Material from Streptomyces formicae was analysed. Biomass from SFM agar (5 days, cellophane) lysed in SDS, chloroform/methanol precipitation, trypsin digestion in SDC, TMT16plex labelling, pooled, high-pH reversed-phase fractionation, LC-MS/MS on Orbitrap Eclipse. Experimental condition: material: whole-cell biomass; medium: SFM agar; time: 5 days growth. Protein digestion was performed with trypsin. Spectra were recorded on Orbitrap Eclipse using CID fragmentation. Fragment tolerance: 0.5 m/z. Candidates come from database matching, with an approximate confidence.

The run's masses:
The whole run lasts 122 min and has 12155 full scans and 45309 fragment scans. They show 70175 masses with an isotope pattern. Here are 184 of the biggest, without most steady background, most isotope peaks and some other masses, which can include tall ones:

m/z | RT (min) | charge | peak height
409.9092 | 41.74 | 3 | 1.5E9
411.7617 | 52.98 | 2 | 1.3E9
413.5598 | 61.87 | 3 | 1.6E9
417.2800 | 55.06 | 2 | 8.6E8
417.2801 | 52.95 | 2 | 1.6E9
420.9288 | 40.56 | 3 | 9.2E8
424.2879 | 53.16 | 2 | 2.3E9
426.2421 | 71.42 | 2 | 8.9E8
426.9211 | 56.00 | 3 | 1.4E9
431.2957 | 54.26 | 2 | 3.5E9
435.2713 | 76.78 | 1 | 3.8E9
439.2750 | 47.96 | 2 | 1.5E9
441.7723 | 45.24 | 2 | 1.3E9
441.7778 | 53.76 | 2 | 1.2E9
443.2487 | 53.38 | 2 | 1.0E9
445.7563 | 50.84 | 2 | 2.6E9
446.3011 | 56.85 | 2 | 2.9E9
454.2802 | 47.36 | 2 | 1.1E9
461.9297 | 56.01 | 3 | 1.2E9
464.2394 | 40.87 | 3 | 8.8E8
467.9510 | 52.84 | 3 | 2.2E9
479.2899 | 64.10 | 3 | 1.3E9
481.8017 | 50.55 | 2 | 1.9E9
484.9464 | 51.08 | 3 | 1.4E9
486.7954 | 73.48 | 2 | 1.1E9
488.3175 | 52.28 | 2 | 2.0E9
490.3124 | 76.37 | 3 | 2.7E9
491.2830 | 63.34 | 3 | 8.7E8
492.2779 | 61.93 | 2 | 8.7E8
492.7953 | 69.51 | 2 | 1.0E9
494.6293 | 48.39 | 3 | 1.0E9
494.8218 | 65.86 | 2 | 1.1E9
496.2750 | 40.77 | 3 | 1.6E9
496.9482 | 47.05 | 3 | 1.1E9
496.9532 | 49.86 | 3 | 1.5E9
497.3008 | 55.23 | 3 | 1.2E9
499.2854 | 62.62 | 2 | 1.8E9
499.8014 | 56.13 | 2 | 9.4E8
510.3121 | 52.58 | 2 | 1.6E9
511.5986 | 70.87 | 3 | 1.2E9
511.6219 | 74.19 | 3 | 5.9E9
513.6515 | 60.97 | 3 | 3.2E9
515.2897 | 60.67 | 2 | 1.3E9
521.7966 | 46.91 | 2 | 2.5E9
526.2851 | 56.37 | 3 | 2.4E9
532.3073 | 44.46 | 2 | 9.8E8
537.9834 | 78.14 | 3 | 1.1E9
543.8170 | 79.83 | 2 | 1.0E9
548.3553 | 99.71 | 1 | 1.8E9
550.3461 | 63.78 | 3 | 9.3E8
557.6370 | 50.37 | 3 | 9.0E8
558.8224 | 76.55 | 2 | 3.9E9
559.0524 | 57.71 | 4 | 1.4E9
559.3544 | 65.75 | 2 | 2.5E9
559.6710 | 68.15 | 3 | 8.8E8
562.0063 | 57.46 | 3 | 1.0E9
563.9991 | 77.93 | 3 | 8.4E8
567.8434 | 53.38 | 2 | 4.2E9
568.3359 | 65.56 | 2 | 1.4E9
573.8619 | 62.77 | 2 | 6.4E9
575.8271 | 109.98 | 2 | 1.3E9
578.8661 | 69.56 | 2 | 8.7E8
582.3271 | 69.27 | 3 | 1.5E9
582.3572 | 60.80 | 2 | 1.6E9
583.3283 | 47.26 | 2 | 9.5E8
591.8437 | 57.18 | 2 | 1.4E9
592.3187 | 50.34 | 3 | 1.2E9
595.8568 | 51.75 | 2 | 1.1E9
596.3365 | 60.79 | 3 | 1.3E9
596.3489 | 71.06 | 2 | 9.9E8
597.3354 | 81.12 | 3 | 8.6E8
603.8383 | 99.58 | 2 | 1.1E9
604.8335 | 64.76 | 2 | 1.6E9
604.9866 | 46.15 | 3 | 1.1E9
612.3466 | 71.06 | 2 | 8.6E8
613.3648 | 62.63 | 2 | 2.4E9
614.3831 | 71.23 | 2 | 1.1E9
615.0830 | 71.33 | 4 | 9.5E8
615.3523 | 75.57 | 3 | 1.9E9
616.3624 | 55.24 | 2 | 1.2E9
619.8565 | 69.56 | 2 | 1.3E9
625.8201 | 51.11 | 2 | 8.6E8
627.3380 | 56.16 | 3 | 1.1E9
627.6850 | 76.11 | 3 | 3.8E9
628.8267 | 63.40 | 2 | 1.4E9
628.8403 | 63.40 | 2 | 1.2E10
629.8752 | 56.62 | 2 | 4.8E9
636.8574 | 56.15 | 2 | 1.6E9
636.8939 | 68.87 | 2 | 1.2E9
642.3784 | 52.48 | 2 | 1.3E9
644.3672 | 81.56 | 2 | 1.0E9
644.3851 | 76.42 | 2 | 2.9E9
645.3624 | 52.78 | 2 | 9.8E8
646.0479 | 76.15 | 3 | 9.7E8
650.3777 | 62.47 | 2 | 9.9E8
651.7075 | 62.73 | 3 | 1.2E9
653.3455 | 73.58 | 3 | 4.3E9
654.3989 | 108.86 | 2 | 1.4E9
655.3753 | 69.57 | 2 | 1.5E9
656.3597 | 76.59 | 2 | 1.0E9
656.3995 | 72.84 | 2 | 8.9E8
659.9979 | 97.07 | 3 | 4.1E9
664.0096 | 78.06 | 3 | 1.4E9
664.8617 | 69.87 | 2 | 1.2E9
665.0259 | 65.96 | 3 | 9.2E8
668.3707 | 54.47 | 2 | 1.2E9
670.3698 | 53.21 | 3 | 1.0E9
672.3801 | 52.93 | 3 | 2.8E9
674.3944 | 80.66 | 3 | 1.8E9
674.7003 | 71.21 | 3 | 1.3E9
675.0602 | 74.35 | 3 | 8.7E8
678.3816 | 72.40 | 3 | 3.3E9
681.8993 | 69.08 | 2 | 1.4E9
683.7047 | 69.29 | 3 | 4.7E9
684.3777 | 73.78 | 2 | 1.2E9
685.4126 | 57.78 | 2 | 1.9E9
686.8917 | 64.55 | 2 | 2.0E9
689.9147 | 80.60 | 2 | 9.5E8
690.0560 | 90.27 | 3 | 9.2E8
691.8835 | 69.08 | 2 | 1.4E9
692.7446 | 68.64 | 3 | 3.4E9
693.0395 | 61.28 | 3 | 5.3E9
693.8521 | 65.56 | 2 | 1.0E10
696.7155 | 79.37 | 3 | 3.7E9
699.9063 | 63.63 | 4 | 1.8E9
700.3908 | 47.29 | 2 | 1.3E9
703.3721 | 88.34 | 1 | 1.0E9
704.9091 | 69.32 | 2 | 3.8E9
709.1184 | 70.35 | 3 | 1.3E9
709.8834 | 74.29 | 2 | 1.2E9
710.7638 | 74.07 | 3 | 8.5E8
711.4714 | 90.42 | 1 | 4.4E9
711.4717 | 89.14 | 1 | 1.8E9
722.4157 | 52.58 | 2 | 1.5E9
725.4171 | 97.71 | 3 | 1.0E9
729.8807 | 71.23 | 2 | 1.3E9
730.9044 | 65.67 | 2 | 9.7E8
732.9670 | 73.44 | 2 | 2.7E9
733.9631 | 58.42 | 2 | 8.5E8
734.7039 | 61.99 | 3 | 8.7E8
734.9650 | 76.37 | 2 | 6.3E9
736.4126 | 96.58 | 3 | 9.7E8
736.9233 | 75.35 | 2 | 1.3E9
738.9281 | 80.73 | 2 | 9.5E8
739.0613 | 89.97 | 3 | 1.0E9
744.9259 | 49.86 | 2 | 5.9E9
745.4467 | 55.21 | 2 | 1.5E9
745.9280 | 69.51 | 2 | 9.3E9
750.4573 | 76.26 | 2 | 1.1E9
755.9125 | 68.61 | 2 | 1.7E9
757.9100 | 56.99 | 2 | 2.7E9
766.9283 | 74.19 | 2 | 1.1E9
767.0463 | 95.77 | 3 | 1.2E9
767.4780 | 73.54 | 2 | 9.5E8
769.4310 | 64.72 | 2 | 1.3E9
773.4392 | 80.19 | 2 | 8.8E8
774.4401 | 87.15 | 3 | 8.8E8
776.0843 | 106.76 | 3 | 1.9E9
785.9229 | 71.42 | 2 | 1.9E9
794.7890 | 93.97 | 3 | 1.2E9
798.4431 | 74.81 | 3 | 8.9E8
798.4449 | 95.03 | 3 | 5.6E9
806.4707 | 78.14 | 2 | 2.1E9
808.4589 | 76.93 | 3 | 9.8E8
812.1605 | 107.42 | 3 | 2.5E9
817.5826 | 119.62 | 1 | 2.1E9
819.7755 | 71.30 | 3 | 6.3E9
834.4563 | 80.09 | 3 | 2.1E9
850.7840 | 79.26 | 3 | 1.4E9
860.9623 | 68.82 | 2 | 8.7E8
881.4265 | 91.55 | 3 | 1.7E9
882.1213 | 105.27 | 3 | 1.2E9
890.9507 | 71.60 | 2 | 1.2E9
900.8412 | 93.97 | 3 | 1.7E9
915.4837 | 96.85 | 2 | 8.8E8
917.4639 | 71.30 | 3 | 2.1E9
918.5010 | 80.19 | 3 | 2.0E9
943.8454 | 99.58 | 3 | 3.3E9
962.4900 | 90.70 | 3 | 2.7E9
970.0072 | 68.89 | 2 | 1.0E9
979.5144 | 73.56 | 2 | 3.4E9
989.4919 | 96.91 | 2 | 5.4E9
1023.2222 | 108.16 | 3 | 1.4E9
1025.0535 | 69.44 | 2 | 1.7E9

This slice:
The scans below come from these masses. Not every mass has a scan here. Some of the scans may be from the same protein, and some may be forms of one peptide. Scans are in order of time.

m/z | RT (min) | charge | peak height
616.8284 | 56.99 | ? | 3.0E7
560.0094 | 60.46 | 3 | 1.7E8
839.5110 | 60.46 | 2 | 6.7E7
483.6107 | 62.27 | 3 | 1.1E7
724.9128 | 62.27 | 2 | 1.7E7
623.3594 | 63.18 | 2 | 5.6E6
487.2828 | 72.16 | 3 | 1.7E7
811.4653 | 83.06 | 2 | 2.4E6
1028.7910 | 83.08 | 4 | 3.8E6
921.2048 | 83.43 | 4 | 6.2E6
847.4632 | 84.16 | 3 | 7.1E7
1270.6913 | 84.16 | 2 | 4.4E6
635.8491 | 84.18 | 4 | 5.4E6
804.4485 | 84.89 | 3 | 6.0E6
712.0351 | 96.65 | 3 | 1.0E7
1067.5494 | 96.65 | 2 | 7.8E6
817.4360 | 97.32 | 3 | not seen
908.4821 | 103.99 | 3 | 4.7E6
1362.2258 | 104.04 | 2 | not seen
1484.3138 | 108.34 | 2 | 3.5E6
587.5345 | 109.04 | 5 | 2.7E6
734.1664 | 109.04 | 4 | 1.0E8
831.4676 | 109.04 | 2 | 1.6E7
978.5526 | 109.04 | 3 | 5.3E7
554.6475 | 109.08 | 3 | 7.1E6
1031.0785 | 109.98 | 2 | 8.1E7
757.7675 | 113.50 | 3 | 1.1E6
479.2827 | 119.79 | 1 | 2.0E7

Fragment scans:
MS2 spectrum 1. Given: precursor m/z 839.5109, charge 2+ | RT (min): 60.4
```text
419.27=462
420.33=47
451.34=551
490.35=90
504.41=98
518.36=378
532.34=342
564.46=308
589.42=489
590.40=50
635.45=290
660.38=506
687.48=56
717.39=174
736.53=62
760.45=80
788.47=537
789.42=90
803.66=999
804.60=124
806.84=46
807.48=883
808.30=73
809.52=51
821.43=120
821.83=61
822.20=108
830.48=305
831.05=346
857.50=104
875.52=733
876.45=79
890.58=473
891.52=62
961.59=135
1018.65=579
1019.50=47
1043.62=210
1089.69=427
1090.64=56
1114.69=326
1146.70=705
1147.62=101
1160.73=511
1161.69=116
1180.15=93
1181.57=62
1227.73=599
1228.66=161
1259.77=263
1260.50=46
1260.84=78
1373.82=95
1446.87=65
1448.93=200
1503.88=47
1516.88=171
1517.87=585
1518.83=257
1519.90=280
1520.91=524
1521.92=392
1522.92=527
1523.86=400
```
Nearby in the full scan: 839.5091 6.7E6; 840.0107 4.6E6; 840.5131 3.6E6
Peptide candidates:
1) [TMTpro]-NVAAGASPAALK[TMTpro], firm, 99%
Protein: Chaperonin GroEL (groEL, A0A291QDT9)
Peaks accounted for: y1 = 451.34 | y2 = 564.46 | y3 = 635.45 | y5 = 803.66 | y6 = 890.58 | y7 = 961.59 | y8 = 1018.65 | y9 = 1089.69 | y10 = 1160.73 | y11 = 1259.77 | b1 = 419.27 | b2 = 518.36 | b3 = 589.42 | b4 = 660.38 | b5 = 717.39 | b6 = 788.47 | b7 = 875.52 | b9 = 1043.62 | b10 = 1114.69 | b11 = 1227.73 | b7-H2O = 857.50 | a2 = 490.35 | a6 = 760.45 | parent-H2O^2 = 830.48 | b1 isotope = 420.33 | b3 isotope = 590.40 | b6 isotope = 789.42 | y5 isotope = 804.60 | b7 isotope = 876.45 | y6 isotope = 891.52 | y8 isotope = 1019.50 | y9 isotope = 1090.64 | y10 isotope = 1161.69 | b11 isotope = 1228.66

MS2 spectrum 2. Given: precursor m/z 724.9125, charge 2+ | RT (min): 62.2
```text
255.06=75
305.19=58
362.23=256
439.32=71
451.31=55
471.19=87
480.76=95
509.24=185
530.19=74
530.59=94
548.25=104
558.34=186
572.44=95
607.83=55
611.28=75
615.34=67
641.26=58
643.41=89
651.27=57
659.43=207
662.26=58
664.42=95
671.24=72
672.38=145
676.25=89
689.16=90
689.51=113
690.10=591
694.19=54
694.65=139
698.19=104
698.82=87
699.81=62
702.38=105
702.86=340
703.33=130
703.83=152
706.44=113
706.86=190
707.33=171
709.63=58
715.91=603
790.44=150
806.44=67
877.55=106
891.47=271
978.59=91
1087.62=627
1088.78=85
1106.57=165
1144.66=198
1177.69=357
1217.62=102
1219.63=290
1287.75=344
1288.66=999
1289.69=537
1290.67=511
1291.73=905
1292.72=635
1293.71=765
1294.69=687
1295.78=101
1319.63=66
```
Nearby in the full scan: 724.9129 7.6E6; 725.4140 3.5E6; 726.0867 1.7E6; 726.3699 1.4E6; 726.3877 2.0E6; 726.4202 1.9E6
Peptide candidates:
1) [TMTpro]-GPVTFATGAAPR, firm, 99%
Protein: Putative integral membrane protein (KY5_3827, A0A291QBL3)
Peaks accounted for: y5 = 471.19 | y6 = 572.44 | y7 = 643.41 | y8 = 790.44 | y9 = 891.47 | y11 = 1087.62 | b1 = 362.23 | b3 = 558.34 | b4 = 659.43 | b5 = 806.44 | b6 = 877.55 | b7 = 978.59 | b9 = 1106.57 | b10 = 1177.69 | y2-NH3 = 255.06 | b4-H2O = 641.26 | parent-H2O^2 = 715.91 | y11 isotope = 1088.78

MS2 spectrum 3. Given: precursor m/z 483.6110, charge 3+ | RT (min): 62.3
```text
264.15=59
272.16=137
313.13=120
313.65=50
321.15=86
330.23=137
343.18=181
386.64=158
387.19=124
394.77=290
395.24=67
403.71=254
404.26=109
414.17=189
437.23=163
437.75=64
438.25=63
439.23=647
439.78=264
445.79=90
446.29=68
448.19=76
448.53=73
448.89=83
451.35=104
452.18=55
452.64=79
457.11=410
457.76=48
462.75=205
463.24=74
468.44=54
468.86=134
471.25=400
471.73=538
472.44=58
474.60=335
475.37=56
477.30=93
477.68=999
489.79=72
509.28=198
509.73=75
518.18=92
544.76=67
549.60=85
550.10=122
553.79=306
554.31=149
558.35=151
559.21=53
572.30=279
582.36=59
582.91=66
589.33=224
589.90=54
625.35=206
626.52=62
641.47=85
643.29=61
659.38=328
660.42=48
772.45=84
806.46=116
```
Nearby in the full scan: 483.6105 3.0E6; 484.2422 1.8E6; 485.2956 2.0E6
Same neutral mass as scan 2, in a different charge state and at about the same time. Recurring here: scan 2's b3, b4, b5, y5, y6 and y7.
Peptide candidates:
1) [TMTpro]-GPVTFATGAAPR, firm, 99%
Protein: Putative integral membrane protein (KY5_3827, A0A291QBL3)
Peaks accounted for: y2 = 272.16 | y3 = 343.18 | y4 = 414.17 | y5 = 471.25 | y6 = 572.30 | y7 = 643.29 | y9^2 = 446.29 | b3 = 558.35 | b4 = 659.38 | b5 = 806.46 | b6^2 = 439.23 | b7^2 = 489.79 | b8^2 = 518.18 | b9^2 = 553.79 | b10^2 = 589.33 | y7-H2O = 625.35 | b8-H2O^2 = 509.28 | parent-H2O^3 = 477.68 | b3 isotope = 559.21 | y7-H2O isotope = 626.52 | b4 isotope = 660.42

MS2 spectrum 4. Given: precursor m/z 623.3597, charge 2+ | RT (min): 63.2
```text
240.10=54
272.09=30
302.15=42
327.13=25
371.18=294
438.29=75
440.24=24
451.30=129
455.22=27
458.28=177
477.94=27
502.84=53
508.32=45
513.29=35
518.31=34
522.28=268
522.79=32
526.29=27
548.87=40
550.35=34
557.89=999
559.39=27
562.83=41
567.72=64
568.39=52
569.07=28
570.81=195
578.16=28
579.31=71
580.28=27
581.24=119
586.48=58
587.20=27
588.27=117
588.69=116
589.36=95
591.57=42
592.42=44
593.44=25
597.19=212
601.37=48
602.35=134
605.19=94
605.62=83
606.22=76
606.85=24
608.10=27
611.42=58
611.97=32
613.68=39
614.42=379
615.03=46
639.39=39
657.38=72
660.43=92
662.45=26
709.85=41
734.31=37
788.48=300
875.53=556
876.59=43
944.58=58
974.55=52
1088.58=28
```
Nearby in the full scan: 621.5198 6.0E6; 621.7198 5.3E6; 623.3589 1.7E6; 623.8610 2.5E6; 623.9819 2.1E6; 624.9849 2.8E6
Compared with scan 1, the neutral mass is about 432.30 Da lighter. Recurring here: that scan's b2, b3, b4, b6 and b7. Moved by the same mass: scan 1's y5 to 371.18 (y4 here), y6 to 458.28 (y5 here), y8 to 586.48 (y7 here), y9 to 657.38 (y8 here).
Peptide candidates:
1) [TMTpro]-NVAAGASPAAL, firm, 99%
Protein: Chaperonin GroEL (groEL, A0A291QDT9)
Peaks accounted for: y4 = 371.18 | y5 = 458.28 | y7 = 586.48 | y8 = 657.38 | b2 = 518.31 | b3 = 589.36 | b4 = 660.43 | b6 = 788.48 | b7 = 875.53 | y5-H2O = 440.24 | y7-H2O = 568.39 | y8-H2O = 639.39 | a8 = 944.58 | parent-H2O^2 = 614.42 | b7 isotope = 876.59

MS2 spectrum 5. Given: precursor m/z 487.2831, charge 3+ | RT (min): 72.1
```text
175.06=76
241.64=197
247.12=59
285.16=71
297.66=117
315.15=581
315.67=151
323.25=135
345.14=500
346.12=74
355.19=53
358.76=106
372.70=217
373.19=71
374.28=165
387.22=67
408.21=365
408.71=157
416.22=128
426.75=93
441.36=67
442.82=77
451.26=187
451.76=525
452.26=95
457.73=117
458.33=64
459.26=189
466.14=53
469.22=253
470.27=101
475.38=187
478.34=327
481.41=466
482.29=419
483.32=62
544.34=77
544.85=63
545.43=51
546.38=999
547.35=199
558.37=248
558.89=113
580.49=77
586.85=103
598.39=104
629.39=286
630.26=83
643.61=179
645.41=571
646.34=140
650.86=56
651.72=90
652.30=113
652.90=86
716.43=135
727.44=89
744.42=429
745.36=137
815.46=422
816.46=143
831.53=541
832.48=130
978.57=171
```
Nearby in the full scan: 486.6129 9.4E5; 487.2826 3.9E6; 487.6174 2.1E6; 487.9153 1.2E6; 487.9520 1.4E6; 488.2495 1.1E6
Peptide candidates:
1) [TMTpro]-LGAVADFHGLR, firm, 99%
Protein: Nudix hydrolase domain-containing protein (KY5_2770c, A0A291Q8B2)
Peaks accounted for: y1 = 175.06 | y3 = 345.14 | y4 = 482.29 | y4^2 = 241.64 | y5 = 629.39 | y5^2 = 315.15 | y6 = 744.42 | y6^2 = 372.70 | y7 = 815.46 | y7^2 = 408.21 | y8^2 = 457.73 | b2 = 475.38 | b3 = 546.38 | b4 = 645.41 | b5 = 716.43 | b5^2 = 358.76 | b6 = 831.53 | b6^2 = 416.22 | b7 = 978.57 | b8^2 = 558.37 | b9^2 = 586.85 | b10^2 = 643.61 | parent-H2O^3 = 481.41 | y4 isotope = 483.32 | b3 isotope = 547.35 | y5 isotope = 630.26 | b4 isotope = 646.34 | y6 isotope = 745.36 | y7 isotope = 816.46 | b6 isotope = 832.48

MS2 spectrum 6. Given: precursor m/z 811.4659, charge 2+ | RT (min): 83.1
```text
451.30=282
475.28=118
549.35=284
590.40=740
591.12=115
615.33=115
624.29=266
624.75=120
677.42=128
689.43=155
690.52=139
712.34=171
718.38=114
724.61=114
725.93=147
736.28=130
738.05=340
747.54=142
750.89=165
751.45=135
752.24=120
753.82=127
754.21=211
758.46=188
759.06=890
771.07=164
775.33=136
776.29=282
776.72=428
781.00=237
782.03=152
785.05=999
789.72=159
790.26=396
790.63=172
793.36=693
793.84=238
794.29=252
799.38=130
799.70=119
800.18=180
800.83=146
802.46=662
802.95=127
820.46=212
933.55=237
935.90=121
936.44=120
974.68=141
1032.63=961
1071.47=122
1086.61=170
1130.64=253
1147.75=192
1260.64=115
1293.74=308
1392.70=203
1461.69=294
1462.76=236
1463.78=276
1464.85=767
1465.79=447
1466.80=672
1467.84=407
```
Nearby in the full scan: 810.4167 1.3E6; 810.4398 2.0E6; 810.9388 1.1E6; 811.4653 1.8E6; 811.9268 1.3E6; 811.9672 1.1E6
Peptide candidates:
1) [TMTpro]-GIDVLSLQYPGR, firm, 99%
Protein: Thioesterase in siderophore biosynthesis gene cluster (KY5_7833c, A0A291QMA2)
Peaks accounted for: y7 = 820.46 | y8 = 933.55 | y9 = 1032.63 | y10 = 1147.75 | y11 = 1260.64 | b3 = 590.40 | b4 = 689.43 | b9 = 1293.74 | a7 = 974.68 | b2 or y4-NH3 = 475.28 | b8 or y10-NH3 = 1130.64

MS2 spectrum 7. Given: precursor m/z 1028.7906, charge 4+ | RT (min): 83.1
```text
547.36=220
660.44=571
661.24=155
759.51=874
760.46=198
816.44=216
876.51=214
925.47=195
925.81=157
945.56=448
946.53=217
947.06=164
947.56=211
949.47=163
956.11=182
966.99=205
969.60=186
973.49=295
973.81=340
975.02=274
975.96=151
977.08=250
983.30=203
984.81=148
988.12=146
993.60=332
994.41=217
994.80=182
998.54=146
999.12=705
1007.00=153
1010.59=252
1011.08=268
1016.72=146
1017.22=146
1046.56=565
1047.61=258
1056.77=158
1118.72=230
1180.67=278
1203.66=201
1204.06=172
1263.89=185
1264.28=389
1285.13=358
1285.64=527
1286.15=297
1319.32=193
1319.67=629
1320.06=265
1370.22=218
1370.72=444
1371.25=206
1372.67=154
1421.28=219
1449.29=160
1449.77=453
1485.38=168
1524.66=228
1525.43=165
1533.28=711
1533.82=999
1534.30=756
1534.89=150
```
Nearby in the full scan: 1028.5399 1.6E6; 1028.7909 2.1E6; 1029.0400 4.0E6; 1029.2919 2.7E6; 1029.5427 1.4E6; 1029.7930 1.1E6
Peptide candidates: none found

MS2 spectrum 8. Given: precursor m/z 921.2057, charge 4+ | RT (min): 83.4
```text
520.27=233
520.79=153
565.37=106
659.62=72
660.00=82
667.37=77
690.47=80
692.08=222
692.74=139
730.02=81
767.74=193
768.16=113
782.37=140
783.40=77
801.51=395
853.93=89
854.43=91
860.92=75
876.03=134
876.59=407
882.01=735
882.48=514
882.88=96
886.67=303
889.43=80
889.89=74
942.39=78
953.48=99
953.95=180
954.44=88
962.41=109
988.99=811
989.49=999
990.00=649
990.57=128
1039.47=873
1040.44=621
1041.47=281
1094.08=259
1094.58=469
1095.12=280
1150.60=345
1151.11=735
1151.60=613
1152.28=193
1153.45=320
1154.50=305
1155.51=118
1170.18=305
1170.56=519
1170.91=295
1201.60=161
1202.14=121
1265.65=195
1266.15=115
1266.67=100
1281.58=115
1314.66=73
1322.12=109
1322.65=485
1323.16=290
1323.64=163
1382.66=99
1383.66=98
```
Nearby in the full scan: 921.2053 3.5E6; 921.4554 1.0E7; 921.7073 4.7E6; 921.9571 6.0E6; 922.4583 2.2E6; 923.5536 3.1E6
Peptide candidates:
1) [TMTpro]-ATVEAFIADRGPEDEAPLITQNPC[Carbamidomethyl]GC[Carbamidomethyl]YQVR, good, 90%
Protein: Putative integral membrane protein (KY5_3827, A0A291QBL3)
Peaks accounted for: y4 = 565.37 | y6 = 782.37 | y7 = 942.39 | y8 = 1039.47 | y8^2 = 520.27 | y9 = 1153.45 | y10 = 1281.58 | y11 = 1382.66 | y11^2 = 692.08 | b16^2 = 989.49 | b18^2 = 1094.08 | b19^2 = 1151.11 | b20^2 = 1201.60 | b21^2 = 1265.65 | b22^2 = 1322.65 | y23-H2O^2 = 1314.66 | y16^2 or b15^2 = 953.48 | y6 isotope = 783.40 | y8 isotope = 1040.44 | y11 isotope = 1383.66

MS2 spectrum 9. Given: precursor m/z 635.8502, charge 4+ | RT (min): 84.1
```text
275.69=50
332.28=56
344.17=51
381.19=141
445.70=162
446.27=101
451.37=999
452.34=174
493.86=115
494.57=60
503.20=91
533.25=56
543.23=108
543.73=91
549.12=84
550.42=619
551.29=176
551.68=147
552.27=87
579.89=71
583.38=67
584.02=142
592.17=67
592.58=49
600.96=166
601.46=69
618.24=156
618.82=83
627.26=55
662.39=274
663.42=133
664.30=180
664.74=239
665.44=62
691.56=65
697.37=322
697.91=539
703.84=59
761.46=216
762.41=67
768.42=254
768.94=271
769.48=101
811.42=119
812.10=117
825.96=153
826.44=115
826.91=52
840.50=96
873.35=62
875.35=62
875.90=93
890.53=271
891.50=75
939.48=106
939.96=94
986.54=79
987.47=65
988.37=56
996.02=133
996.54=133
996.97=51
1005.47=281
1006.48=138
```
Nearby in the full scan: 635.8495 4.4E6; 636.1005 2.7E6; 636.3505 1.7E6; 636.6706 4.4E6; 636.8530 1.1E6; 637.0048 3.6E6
Peptide candidates:
1) [TMTpro]-EVEVEDPYENLGAQLVK[TMTpro], firm, 99%
Protein: Chaperonin GroEL (groEL, A0A291QDT9)
Peaks accounted for: y1 = 451.37 | y2 = 550.42 | y2^2 = 275.69 | y3^2 = 332.28 | y11^2 = 768.42 | y12^2 = 825.96 | b2 = 533.25 | b3 = 662.39 | b4 = 761.46 | b6 = 1005.47 | b9^2 = 697.91 | b11^2 = 811.42 | b13^2 = 875.90 | b14^2 = 939.48 | b5 or y13^2 = 890.53 | y1 isotope = 452.34 | y2 isotope = 551.29 | b4 isotope = 762.41 | b6 isotope = 1006.48

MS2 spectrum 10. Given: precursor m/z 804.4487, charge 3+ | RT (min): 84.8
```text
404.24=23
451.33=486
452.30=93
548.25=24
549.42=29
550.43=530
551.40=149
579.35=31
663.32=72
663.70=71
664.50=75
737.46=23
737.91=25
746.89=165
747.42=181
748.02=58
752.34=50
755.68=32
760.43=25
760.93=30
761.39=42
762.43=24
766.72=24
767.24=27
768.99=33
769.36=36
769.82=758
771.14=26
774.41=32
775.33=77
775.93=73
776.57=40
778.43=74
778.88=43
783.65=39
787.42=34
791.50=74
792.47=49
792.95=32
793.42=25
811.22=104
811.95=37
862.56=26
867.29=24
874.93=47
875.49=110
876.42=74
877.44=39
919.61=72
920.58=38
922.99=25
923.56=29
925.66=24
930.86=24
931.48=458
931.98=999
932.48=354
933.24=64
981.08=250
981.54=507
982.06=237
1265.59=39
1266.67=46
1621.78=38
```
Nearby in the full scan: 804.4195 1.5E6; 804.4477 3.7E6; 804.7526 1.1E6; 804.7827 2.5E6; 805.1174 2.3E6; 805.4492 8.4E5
Relative to scan 9, this peptide measures about 129.05 Da lighter. Shared peaks include scan 9's y1 and y2. Moved by the same mass, divided by the ion's charge: scan 9's b2 to 404.24 (b1 here), b11^2 to 746.89 (b10^2 here), b13^2 to 811.22 (b12^2 here), b14^2 to 874.93 (b13^2 here).
Peptide candidates:
1) [TMTpro]-VEVEDPYENLGAQLVK[TMTpro], firm, 99%
Protein: Chaperonin GroEL (groEL, A0A291QDT9)
Peaks accounted for: y1 = 451.33 | y2 = 550.43 | y4 = 791.50 | y5 = 862.56 | y6 = 919.61 | b1 = 404.24 | b4 = 761.39 | b8 = 1265.59 | b10^2 = 746.89 | b12^2 = 811.22 | b13^2 = 874.93 | b14^2 = 931.48 | b15^2 = 981.08 | b10-H2O^2 = 737.91 | y1 isotope = 452.30 | y2 isotope = 551.40 | b4 isotope = 762.43 | y4 isotope = 792.47 | y6 isotope = 920.58

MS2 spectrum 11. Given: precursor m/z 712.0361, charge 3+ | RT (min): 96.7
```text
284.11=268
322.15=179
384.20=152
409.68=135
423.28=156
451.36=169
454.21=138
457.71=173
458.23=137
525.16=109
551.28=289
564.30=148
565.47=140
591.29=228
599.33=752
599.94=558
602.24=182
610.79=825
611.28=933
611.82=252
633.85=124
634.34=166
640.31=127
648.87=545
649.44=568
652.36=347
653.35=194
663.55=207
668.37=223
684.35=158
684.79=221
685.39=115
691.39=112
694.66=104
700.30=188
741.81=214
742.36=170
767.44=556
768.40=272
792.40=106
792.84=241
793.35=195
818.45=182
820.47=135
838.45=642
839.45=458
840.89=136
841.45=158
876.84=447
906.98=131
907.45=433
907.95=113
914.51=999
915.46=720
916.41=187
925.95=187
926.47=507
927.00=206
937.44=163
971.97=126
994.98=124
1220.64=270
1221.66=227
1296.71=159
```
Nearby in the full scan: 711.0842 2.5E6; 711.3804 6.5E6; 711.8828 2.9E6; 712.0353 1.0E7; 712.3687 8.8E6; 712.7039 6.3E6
Peptide candidates:
1) [TMTpro]-AEYVFPDAVWTQTFR, firm, 99%
Protein: Methyltransferase domain-containing protein (KY5_1944c, A0A291Q5S7)
Peaks accounted for: y2 = 322.15 | y3 = 423.28 | y4 = 551.28 | y5 = 652.36 | y6 = 838.45 | y7 = 937.44 | y10 = 1220.64 | y10^2 = 611.28 | y11^2 = 684.35 | b3 = 668.37 | b4 = 767.44 | b5 = 914.51 | b8^2 = 599.33 | b9 = 1296.71 | b9^2 = 648.87 | b10^2 = 741.81 | b11^2 = 792.40 | b13^2 = 907.45 | y5-H2O = 634.34 | y6-H2O = 820.47 | y5 isotope = 653.35 | b4 isotope = 768.40 | b5 isotope = 915.46 | y10 isotope = 1221.66

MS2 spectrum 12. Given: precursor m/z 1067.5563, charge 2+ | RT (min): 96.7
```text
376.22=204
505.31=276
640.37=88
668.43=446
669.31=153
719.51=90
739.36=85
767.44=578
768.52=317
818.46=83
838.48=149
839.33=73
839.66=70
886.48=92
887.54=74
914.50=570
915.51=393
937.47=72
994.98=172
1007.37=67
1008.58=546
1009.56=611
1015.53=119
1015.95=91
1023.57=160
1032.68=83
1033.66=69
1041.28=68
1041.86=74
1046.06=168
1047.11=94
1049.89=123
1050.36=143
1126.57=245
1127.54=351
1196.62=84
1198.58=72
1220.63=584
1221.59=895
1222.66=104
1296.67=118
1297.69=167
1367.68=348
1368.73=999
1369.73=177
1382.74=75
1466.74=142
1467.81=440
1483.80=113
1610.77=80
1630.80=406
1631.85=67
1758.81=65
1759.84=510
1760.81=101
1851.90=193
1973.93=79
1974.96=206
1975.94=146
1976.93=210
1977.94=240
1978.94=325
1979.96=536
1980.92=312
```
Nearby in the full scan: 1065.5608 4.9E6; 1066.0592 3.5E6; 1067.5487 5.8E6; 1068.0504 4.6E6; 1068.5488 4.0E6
Same neutral mass as scan 11, at another charge and at about the same time. Recurring here: scan 11's b3, b4, b5, b9, y6, y7 and y10.
Peptide candidates:
1) [TMTpro]-AEYVFPDAVWTQTFR, good, 90%
Protein: Methyltransferase domain-containing protein (KY5_1944c, A0A291Q5S7)
Peaks accounted for: y6 = 838.48 | y7 = 937.47 | y8 = 1008.58 | y10 = 1220.63 | y11 = 1367.68 | y12 = 1466.74 | y14 = 1758.81 | b1 = 376.22 | b2 = 505.31 | b3 = 668.43 | b4 = 767.44 | b5 = 914.50 | b7 = 1126.57 | b9 = 1296.67 | a3 = 640.37 | a4 = 739.36 | a5 = 886.48 | b3 isotope = 669.31 | b4 isotope = 768.52 | y6 isotope = 839.33 | b5 isotope = 915.51

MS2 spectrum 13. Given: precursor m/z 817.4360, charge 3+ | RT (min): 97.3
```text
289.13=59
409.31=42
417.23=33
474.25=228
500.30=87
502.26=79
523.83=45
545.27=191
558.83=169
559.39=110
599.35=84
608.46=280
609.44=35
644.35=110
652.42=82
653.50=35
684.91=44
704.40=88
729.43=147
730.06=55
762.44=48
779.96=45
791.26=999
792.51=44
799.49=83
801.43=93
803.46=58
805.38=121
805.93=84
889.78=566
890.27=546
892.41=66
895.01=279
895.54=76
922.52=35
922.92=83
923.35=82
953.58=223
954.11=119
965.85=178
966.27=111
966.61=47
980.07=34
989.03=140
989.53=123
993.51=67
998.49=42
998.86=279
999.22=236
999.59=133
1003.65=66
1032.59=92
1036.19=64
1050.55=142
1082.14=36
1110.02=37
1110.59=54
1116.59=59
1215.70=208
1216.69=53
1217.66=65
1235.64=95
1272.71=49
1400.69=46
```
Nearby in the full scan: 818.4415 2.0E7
Peptide candidates:
1) [TMTpro]-EGNVLADLVGQGTTFVAGQGGR, firm, 99%
Protein: GTPase Obg (obg, A0A291Q7Q6)
Peaks accounted for: y3 = 289.13 | y4 = 417.23 | y5 = 474.25 | y6 = 545.27 | y7 = 644.35 | y8 = 791.26 | y9 = 892.41 | y10 = 993.51 | y11 = 1050.55 | y13 = 1235.64 | y19^2 = 923.35 | b4 = 704.40 | b7 = 1003.65 | b8 = 1116.59 | b8^2 = 558.83 | b9 = 1215.70 | b9^2 = 608.46 | b10 = 1272.71 | b11 = 1400.69 | b12^2 = 729.43 | b13^2 = 779.96 | b16^2 = 953.58 | b17^2 = 989.03 | b20^2 = 1110.02 | y13-H2O = 1217.66 | b5-H2O = 799.49 | b15-H2O^2 = 895.01 | b17-H2O^2 = 980.07 | b9 isotope = 1216.69

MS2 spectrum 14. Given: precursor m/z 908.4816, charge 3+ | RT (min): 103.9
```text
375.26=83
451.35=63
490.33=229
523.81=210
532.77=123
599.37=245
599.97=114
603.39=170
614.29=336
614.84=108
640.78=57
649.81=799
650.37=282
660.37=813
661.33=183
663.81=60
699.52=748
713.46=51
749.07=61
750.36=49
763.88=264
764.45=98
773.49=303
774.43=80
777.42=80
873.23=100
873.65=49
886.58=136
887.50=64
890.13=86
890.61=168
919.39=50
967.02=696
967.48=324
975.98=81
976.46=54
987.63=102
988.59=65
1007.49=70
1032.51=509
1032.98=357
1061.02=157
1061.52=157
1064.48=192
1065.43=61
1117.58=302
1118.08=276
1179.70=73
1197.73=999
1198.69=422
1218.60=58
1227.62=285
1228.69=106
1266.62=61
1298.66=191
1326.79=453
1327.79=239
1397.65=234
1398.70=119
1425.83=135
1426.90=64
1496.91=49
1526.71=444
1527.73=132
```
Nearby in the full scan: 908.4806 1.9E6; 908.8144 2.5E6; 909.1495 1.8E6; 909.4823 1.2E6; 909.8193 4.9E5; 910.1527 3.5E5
Peptide candidates:
1) [TMTpro]-EVDEETGYAVEPLTLLGIDSLR, firm, 99%
Protein: Nudix hydrolase domain-containing protein (KY5_2770c, A0A291Q8B2)
Peaks accounted for: y3 = 375.26 | y4 = 490.33 | y5 = 603.39 | y6 = 660.37 | y7 = 773.49 | y8 = 886.58 | y9 = 987.63 | y11 = 1197.73 | y11^2 = 599.37 | y12 = 1326.79 | y12^2 = 663.81 | y13 = 1425.83 | y13^2 = 713.46 | y14 = 1496.91 | y14^2 = 749.07 | b4 = 777.42 | b6 = 1007.49 | b7 = 1064.48 | b7^2 = 532.77 | b8 = 1227.62 | b8^2 = 614.29 | b9 = 1298.66 | b9^2 = 649.81 | b10 = 1397.65 | b10^2 = 699.52 | b11 = 1526.71 | b11^2 = 763.88 | b14^2 = 919.39 | b15^2 = 975.98 | b16^2 = 1032.51 | b17^2 = 1061.02 | b18^2 = 1117.58 | b20^2 = 1218.60 | y11-H2O = 1179.70 | b15-H2O^2 = 967.02 | y6 isotope = 661.33 | y7 isotope = 774.43 | y8 isotope = 887.50 | y9 isotope = 988.59 | b7 isotope = 1065.43 | y11 isotope = 1198.69 | b8 isotope = 1228.69 | y12 isotope = 1327.79 | b10 isotope = 1398.70 | y13 isotope = 1426.90 | b11 isotope = 1527.73

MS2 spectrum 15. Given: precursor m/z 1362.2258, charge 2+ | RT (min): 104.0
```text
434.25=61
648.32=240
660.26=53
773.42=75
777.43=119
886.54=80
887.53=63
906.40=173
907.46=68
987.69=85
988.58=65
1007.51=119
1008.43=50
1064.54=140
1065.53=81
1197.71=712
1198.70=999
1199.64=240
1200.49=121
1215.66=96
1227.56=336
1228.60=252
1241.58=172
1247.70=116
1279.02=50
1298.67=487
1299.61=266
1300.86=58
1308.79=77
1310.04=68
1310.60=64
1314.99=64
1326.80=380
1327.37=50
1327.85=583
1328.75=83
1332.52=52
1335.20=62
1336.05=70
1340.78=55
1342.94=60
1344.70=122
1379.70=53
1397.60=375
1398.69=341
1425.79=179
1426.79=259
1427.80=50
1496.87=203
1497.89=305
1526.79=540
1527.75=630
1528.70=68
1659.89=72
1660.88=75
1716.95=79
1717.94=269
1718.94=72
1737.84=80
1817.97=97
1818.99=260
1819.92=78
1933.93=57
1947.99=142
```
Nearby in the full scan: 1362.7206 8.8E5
Same neutral mass as scan 14, in a different charge state and at about the same time. Shared peaks include scan 14's y6, y7, y8, y9, y11, y12, y13 and y14.
Peptide candidates:
1) [TMTpro]-EVDEETGYAVEPLTLLGIDSLR, firm, 99%
Protein: Nudix hydrolase domain-containing protein (KY5_2770c, A0A291Q8B2)
Peaks accounted for: y6 = 660.26 | y7 = 773.42 | y8 = 886.54 | y9 = 987.69 | y11 = 1197.71 | y12 = 1326.80 | y13 = 1425.79 | y14 = 1496.87 | y15 = 1659.89 | y16 = 1716.95 | y17 = 1817.97 | b1 = 434.25 | b3 = 648.32 | b4 = 777.43 | b5 = 906.40 | b6 = 1007.51 | b7 = 1064.54 | b8 = 1227.56 | b9 = 1298.67 | b10 = 1397.60 | b11 = 1526.79 | y12-H2O = 1308.79 | b10-H2O = 1379.70 | b15-NH3 = 1933.93 | b5 isotope = 907.46 | y9 isotope = 988.58 | b6 isotope = 1008.43 | b7 isotope = 1065.53 | b8 isotope = 1228.60 | b9 isotope = 1299.61 | b10 isotope = 1398.69 | b11 isotope = 1527.75 | y15 isotope = 1660.88

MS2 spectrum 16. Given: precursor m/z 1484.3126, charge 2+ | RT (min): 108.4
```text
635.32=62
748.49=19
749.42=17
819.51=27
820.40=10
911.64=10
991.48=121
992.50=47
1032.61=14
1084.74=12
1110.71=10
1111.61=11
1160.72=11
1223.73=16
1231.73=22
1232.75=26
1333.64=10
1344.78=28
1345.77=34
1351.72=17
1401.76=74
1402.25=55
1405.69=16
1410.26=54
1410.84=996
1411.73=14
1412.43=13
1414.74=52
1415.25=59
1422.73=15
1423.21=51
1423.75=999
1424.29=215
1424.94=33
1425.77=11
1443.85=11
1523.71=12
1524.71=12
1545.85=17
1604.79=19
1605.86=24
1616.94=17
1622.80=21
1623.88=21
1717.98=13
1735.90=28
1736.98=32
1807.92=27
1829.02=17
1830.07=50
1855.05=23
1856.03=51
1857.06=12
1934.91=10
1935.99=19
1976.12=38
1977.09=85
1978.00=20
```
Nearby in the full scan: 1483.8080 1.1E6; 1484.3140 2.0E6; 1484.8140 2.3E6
Peptide candidates:
1) [TMTpro]-TNDIAGDGTTTATVLAQALVK[TMTpro]EGL, good, 90%
Protein: Chaperonin GroEL (groEL, A0A291QDT9)
Peaks accounted for: y9 = 1232.75 | y10 = 1345.77 | y17 = 1977.09 | b3 = 635.32 | b5 = 819.51 | b7 = 991.48 | b12 = 1422.73 | b13 = 1523.71 | b14 = 1622.80 | b15 = 1735.90 | b14-H2O = 1604.79 | b14-NH3 = 1605.86 | b5 isotope = 820.40 | b7 isotope = 992.50 | b13 isotope = 1524.71 | b14 isotope = 1623.88 | b15 isotope = 1736.98

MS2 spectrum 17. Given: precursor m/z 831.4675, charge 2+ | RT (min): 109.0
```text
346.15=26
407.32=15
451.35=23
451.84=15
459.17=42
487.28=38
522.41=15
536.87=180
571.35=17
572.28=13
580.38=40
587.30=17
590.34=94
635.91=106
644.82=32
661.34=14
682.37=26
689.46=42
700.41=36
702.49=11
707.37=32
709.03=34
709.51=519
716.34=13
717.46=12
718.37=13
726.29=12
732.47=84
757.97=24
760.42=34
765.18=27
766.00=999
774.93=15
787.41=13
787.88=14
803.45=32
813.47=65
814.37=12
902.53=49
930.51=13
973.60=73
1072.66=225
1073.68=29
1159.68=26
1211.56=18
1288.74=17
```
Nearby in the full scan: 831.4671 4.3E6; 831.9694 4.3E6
Peptide candidates:
1) [TMTpro]-GIDAAVAAVSEELL, good, 95%
Protein: Chaperonin GroEL (groEL, A0A291QDT9)
Peaks accounted for: y6 = 689.46 | y7 = 760.42 | b5 = 732.47 | b7 = 902.53 | b8 = 973.60 | b10 = 1159.68 | b11 = 1288.74 | a6 = 803.45 | y5 or b3 = 590.34 | y11 or b9 = 1072.66

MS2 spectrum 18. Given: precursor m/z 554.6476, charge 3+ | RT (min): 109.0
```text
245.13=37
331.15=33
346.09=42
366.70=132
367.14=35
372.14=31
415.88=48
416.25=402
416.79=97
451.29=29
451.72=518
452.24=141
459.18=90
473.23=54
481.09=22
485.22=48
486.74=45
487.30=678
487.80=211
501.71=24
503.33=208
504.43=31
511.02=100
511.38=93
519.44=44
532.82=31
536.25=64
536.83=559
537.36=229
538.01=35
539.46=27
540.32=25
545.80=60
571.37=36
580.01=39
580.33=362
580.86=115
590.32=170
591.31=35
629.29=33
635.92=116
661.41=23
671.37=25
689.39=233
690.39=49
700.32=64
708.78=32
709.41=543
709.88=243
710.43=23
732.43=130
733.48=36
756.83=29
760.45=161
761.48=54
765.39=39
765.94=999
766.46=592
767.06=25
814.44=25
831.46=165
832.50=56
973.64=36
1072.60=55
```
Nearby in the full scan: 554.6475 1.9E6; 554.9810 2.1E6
The same neutral mass as scan 17, in a different charge state and at about the same time. The peaks in common include scan 17's b5, b8, y6 and y7.
Peptide candidates:
1) [TMTpro]-GIDAAVAAVSEELL, good, 90%
Protein: Chaperonin GroEL (groEL, A0A291QDT9)
Peaks accounted for: y2 = 245.13 | y4 = 503.33 | y6 = 689.39 | y7 = 760.45 | b4 = 661.41 | b5 = 732.43 | b5^2 = 366.70 | b7^2 = 451.72 | b8 = 973.64 | b8^2 = 487.30 | b9^2 = 536.83 | b10^2 = 580.33 | b12^2 = 709.41 | b13^2 = 765.94 | y6-H2O = 671.37 | b10-H2O^2 = 571.37 | b11-H2O^2 = 635.92 | b6^2 or y8^2 = 416.25 | y5 or b3 = 590.32 | y8 or b6 = 831.46 | y4 isotope = 504.43 | y6 isotope = 690.39 | b5 isotope = 733.48 | y7 isotope = 761.48

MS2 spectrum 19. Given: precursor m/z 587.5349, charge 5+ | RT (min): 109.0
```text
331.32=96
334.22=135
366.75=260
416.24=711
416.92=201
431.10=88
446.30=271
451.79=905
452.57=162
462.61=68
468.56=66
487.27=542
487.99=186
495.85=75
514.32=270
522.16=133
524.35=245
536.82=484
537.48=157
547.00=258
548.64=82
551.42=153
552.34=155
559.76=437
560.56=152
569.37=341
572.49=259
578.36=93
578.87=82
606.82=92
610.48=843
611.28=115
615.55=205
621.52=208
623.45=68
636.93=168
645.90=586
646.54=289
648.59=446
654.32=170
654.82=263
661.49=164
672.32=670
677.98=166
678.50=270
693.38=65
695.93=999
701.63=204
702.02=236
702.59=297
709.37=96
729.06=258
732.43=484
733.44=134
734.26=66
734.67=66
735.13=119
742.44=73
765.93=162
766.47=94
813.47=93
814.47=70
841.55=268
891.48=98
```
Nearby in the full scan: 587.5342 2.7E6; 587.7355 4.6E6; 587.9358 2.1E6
Against scan 18, the neutral mass is about 1271.72 Da heavier. The peaks in common include scan 18's b4, b5, b12^2 and b13^2.
Peptide candidates:
1) [TMTpro]-GIDAAVAAVSEELLATARPIDDK[TMTpro], firm, 99%
Protein: Chaperonin GroEL (groEL, A0A291QDT9)
Peaks accounted for: y5 = 891.48 | y8^2 = 610.48 | y9^2 = 645.90 | b4 = 661.49 | b5 = 732.43 | b12^2 = 709.37 | b13^2 = 765.93 | a1 = 334.22 | b6-H2O or b14-H2O^2 = 813.47 | b5 isotope = 733.44

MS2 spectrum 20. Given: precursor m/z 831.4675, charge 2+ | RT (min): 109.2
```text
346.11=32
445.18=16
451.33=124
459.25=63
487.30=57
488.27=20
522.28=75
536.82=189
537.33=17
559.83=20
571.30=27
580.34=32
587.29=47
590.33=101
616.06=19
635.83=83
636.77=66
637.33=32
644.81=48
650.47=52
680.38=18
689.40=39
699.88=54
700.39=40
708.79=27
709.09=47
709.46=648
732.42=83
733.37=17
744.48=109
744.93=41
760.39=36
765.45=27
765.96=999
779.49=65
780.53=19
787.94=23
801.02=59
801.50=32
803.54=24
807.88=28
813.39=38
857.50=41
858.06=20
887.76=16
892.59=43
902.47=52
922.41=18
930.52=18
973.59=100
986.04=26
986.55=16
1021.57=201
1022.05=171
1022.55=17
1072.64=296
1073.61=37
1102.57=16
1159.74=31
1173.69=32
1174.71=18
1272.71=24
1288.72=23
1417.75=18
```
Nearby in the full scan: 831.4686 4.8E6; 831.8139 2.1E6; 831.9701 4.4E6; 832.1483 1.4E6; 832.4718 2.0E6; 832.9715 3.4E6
The same precursor as scan 17 and at about the same time. Shared peaks include that scan's b5, b7, b8, b10, b11, y6 and y7.
Peptide candidates:
1) [TMTpro]-GIDAAVAAVSEELL, good, 85%
Protein: Chaperonin GroEL (groEL, A0A291QDT9)
Peaks accounted for: y6 = 689.40 | y7 = 760.39 | b5 = 732.42 | b7 = 902.47 | b8 = 973.59 | b10 = 1159.74 | b11 = 1288.72 | b12 = 1417.75 | a6 = 803.54 | y5 or b3 = 590.33 | y11 or b9 = 1072.64 | b5 isotope = 733.37

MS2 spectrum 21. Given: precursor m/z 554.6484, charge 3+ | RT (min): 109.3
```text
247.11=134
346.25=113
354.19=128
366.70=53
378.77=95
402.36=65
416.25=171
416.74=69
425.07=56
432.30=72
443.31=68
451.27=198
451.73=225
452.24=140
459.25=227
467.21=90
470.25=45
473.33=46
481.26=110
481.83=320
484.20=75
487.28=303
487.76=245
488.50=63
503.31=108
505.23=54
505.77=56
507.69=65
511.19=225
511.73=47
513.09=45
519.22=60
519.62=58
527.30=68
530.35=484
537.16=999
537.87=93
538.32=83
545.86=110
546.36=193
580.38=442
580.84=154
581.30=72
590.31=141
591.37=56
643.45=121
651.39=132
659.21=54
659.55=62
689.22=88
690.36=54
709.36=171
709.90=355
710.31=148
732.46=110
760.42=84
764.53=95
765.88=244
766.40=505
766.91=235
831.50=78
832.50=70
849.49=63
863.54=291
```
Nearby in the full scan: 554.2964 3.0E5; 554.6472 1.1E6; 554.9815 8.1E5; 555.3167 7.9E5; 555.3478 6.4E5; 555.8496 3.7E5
The same precursor as scan 18 and at about the same time. The peaks in common include scan 18's b8^2, b9^2, b10^2, b12^2, b13^2, y4, y6 and y7.
Peptide candidates:
1) [TMTpro]-GIDAAVAAVSEELL, good, 90%
Protein: Chaperonin GroEL (groEL, A0A291QDT9)
Peaks accounted for: y4 = 503.31 | y6 = 689.22 | y7 = 760.42 | b5 = 732.46 | b7^2 = 451.73 | b8^2 = 487.28 | b9^2 = 537.16 | b10^2 = 580.38 | b12^2 = 709.36 | b13^2 = 766.40 | b4-H2O = 643.45 | y5 or b3 = 590.31

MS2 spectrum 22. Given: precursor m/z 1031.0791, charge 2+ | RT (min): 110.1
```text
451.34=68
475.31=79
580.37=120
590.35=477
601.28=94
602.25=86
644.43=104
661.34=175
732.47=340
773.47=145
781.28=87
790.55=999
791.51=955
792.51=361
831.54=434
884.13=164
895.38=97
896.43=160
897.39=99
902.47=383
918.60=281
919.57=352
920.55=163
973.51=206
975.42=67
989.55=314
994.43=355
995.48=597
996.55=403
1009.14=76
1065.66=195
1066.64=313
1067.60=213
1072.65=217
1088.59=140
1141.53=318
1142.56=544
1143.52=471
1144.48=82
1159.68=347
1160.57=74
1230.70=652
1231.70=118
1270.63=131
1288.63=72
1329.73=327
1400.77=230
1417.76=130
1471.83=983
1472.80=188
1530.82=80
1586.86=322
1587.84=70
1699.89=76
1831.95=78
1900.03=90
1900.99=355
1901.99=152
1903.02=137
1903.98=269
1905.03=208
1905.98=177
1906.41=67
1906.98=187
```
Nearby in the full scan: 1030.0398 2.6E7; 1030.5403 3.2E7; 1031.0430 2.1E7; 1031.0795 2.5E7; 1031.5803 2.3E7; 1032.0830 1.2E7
Relative to scan 21, the neutral mass is about 399.22 Da heavier. Recurring here: that scan's b5. Moved by the same mass: scan 21's y4 to 902.47 (y8 here), y6 to 1088.59 (y10 here), y7 to 1159.68 (y11 here).
Peptide candidates:
1) [TMTpro]-GIDAAVAAVSEELLATAR, firm, 99%
Protein: Chaperonin GroEL (groEL, A0A291QDT9)
Peaks accounted for: y6 = 644.43 | y7 = 773.47 | y8 = 902.47 | y9 = 989.55 | y10 = 1088.59 | y11 = 1159.68 | y11^2 = 580.37 | y12 = 1230.70 | y13 = 1329.73 | y14 = 1400.77 | y15 = 1471.83 | y16 = 1586.86 | y17 = 1699.89 | b2 = 475.31 | b3 = 590.35 | b4 = 661.34 | b5 = 732.47 | b6 = 831.54 | b8 = 973.51 | b9 = 1072.65 | b11 = 1288.63 | b12 = 1417.76 | b13 = 1530.82 | b11-H2O = 1270.63 | y11 isotope = 1160.57 | y12 isotope = 1231.70 | y15 isotope = 1472.80 | y16 isotope = 1587.84

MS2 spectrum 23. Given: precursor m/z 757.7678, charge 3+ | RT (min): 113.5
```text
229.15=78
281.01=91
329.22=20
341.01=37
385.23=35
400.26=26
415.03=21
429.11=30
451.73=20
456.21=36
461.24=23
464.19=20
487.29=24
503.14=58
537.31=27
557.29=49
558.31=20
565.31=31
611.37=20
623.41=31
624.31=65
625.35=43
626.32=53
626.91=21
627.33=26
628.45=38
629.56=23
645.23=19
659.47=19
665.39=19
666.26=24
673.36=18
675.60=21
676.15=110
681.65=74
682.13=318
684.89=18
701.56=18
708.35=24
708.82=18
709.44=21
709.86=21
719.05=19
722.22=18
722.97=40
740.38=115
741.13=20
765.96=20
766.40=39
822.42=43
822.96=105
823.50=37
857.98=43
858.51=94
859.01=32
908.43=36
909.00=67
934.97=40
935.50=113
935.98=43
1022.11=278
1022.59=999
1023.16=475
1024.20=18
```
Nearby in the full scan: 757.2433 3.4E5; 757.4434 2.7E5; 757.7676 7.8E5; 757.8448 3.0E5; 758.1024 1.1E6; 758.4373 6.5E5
Peptide candidates:
1) [TMTpro]-GIDAAVAAVSEELLATARPI, good, 90%
Protein: Chaperonin GroEL (groEL, A0A291QDT9)
Peaks accounted for: y2 = 229.15 | y3 = 385.23 | y4 = 456.21 | y5 = 557.29 | y6 = 628.45 | b14^2 = 822.96 | b15^2 = 857.98 | b18^2 = 1022.11 | b17-H2O^2 or b17-NH3^2 = 935.50 | y5 isotope = 558.31

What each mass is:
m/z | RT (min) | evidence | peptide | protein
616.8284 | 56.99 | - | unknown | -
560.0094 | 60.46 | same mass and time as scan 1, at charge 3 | [TMTpro]-NVAAGASPAALK[TMTpro] | groEL
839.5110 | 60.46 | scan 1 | [TMTpro]-NVAAGASPAALK[TMTpro] | groEL
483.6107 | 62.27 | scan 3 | [TMTpro]-GPVTFATGAAPR | Putative integral membrane protein (A0A291QBL3)
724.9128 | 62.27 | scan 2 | [TMTpro]-GPVTFATGAAPR | Putative integral membrane protein (A0A291QBL3)
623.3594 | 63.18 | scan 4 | [TMTpro]-NVAAGASPAAL | groEL
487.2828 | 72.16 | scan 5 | [TMTpro]-LGAVADFHGLR | Nudix hydrolase domain-containing protein (A0A291Q8B2)
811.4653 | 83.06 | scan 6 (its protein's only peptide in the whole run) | [TMTpro]-GIDVLSLQYPGR | Thioesterase in siderophore biosynthesis gene cluster (A0A291QMA2) (rests on one peptide)
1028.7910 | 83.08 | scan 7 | unknown | -
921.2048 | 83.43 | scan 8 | [TMTpro]-ATVEAFIADRGPEDEAPLITQNPC[Carbamidomethyl]GC[Carbamidomethyl]YQVR | Putative integral membrane protein (A0A291QBL3)
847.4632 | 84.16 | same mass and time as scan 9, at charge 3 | [TMTpro]-EVEVEDPYENLGAQLVK[TMTpro] | groEL
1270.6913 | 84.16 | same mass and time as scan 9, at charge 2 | [TMTpro]-EVEVEDPYENLGAQLVK[TMTpro] | groEL
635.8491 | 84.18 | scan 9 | [TMTpro]-EVEVEDPYENLGAQLVK[TMTpro] | groEL
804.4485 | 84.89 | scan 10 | [TMTpro]-VEVEDPYENLGAQLVK[TMTpro] | groEL
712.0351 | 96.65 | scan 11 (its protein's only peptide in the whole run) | [TMTpro]-AEYVFPDAVWTQTFR | Methyltransferase domain-containing protein (A0A291Q5S7) (rests on one peptide)
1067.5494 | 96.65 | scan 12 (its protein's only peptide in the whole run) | [TMTpro]-AEYVFPDAVWTQTFR | Methyltransferase domain-containing protein (A0A291Q5S7) (rests on one peptide)
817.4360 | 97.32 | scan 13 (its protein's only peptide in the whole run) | [TMTpro]-EGNVLADLVGQGTTFVAGQGGR | obg (rests on one peptide)
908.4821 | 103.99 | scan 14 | [TMTpro]-EVDEETGYAVEPLTLLGIDSLR | Nudix hydrolase domain-containing protein (A0A291Q8B2)
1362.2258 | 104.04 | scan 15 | [TMTpro]-EVDEETGYAVEPLTLLGIDSLR | Nudix hydrolase domain-containing protein (A0A291Q8B2)
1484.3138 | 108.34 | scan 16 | [TMTpro]-TNDIAGDGTTTATVLAQALVK[TMTpro]EGL | groEL
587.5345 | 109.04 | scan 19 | [TMTpro]-GIDAAVAAVSEELLATARPIDDK[TMTpro] | groEL
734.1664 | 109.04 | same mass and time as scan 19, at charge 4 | [TMTpro]-GIDAAVAAVSEELLATARPIDDK[TMTpro] | groEL
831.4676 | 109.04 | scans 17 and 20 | [TMTpro]-GIDAAVAAVSEELL | groEL
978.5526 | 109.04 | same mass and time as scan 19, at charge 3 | [TMTpro]-GIDAAVAAVSEELLATARPIDDK[TMTpro] | groEL
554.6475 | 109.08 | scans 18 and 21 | [TMTpro]-GIDAAVAAVSEELL | groEL
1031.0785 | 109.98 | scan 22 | [TMTpro]-GIDAAVAAVSEELLATAR | groEL
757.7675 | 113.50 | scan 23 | [TMTpro]-GIDAAVAAVSEELLATARPI | groEL
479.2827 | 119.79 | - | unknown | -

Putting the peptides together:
- Scans 1, 4, 9, 10, 16, 17, 18, 19, 20, 21, 22 and 23: 9 peptides of Chaperonin GroEL (groEL, A0A291QDT9). These scans cover residues 58-74, 80-103, 105-116 and 118-140 of its 542 residues.
- Scans 2, 3 and 8: 2 peptides of Putative integral membrane protein (KY5_3827, A0A291QBL3). These scans cover residues 16-27 and 237-266 of its 305 residues.
- Scans 5, 14 and 15: 2 peptides of Nudix hydrolase domain-containing protein (KY5_2770c, A0A291Q8B2). These scans cover residues 53-74 and 81-91 of its 155 residues.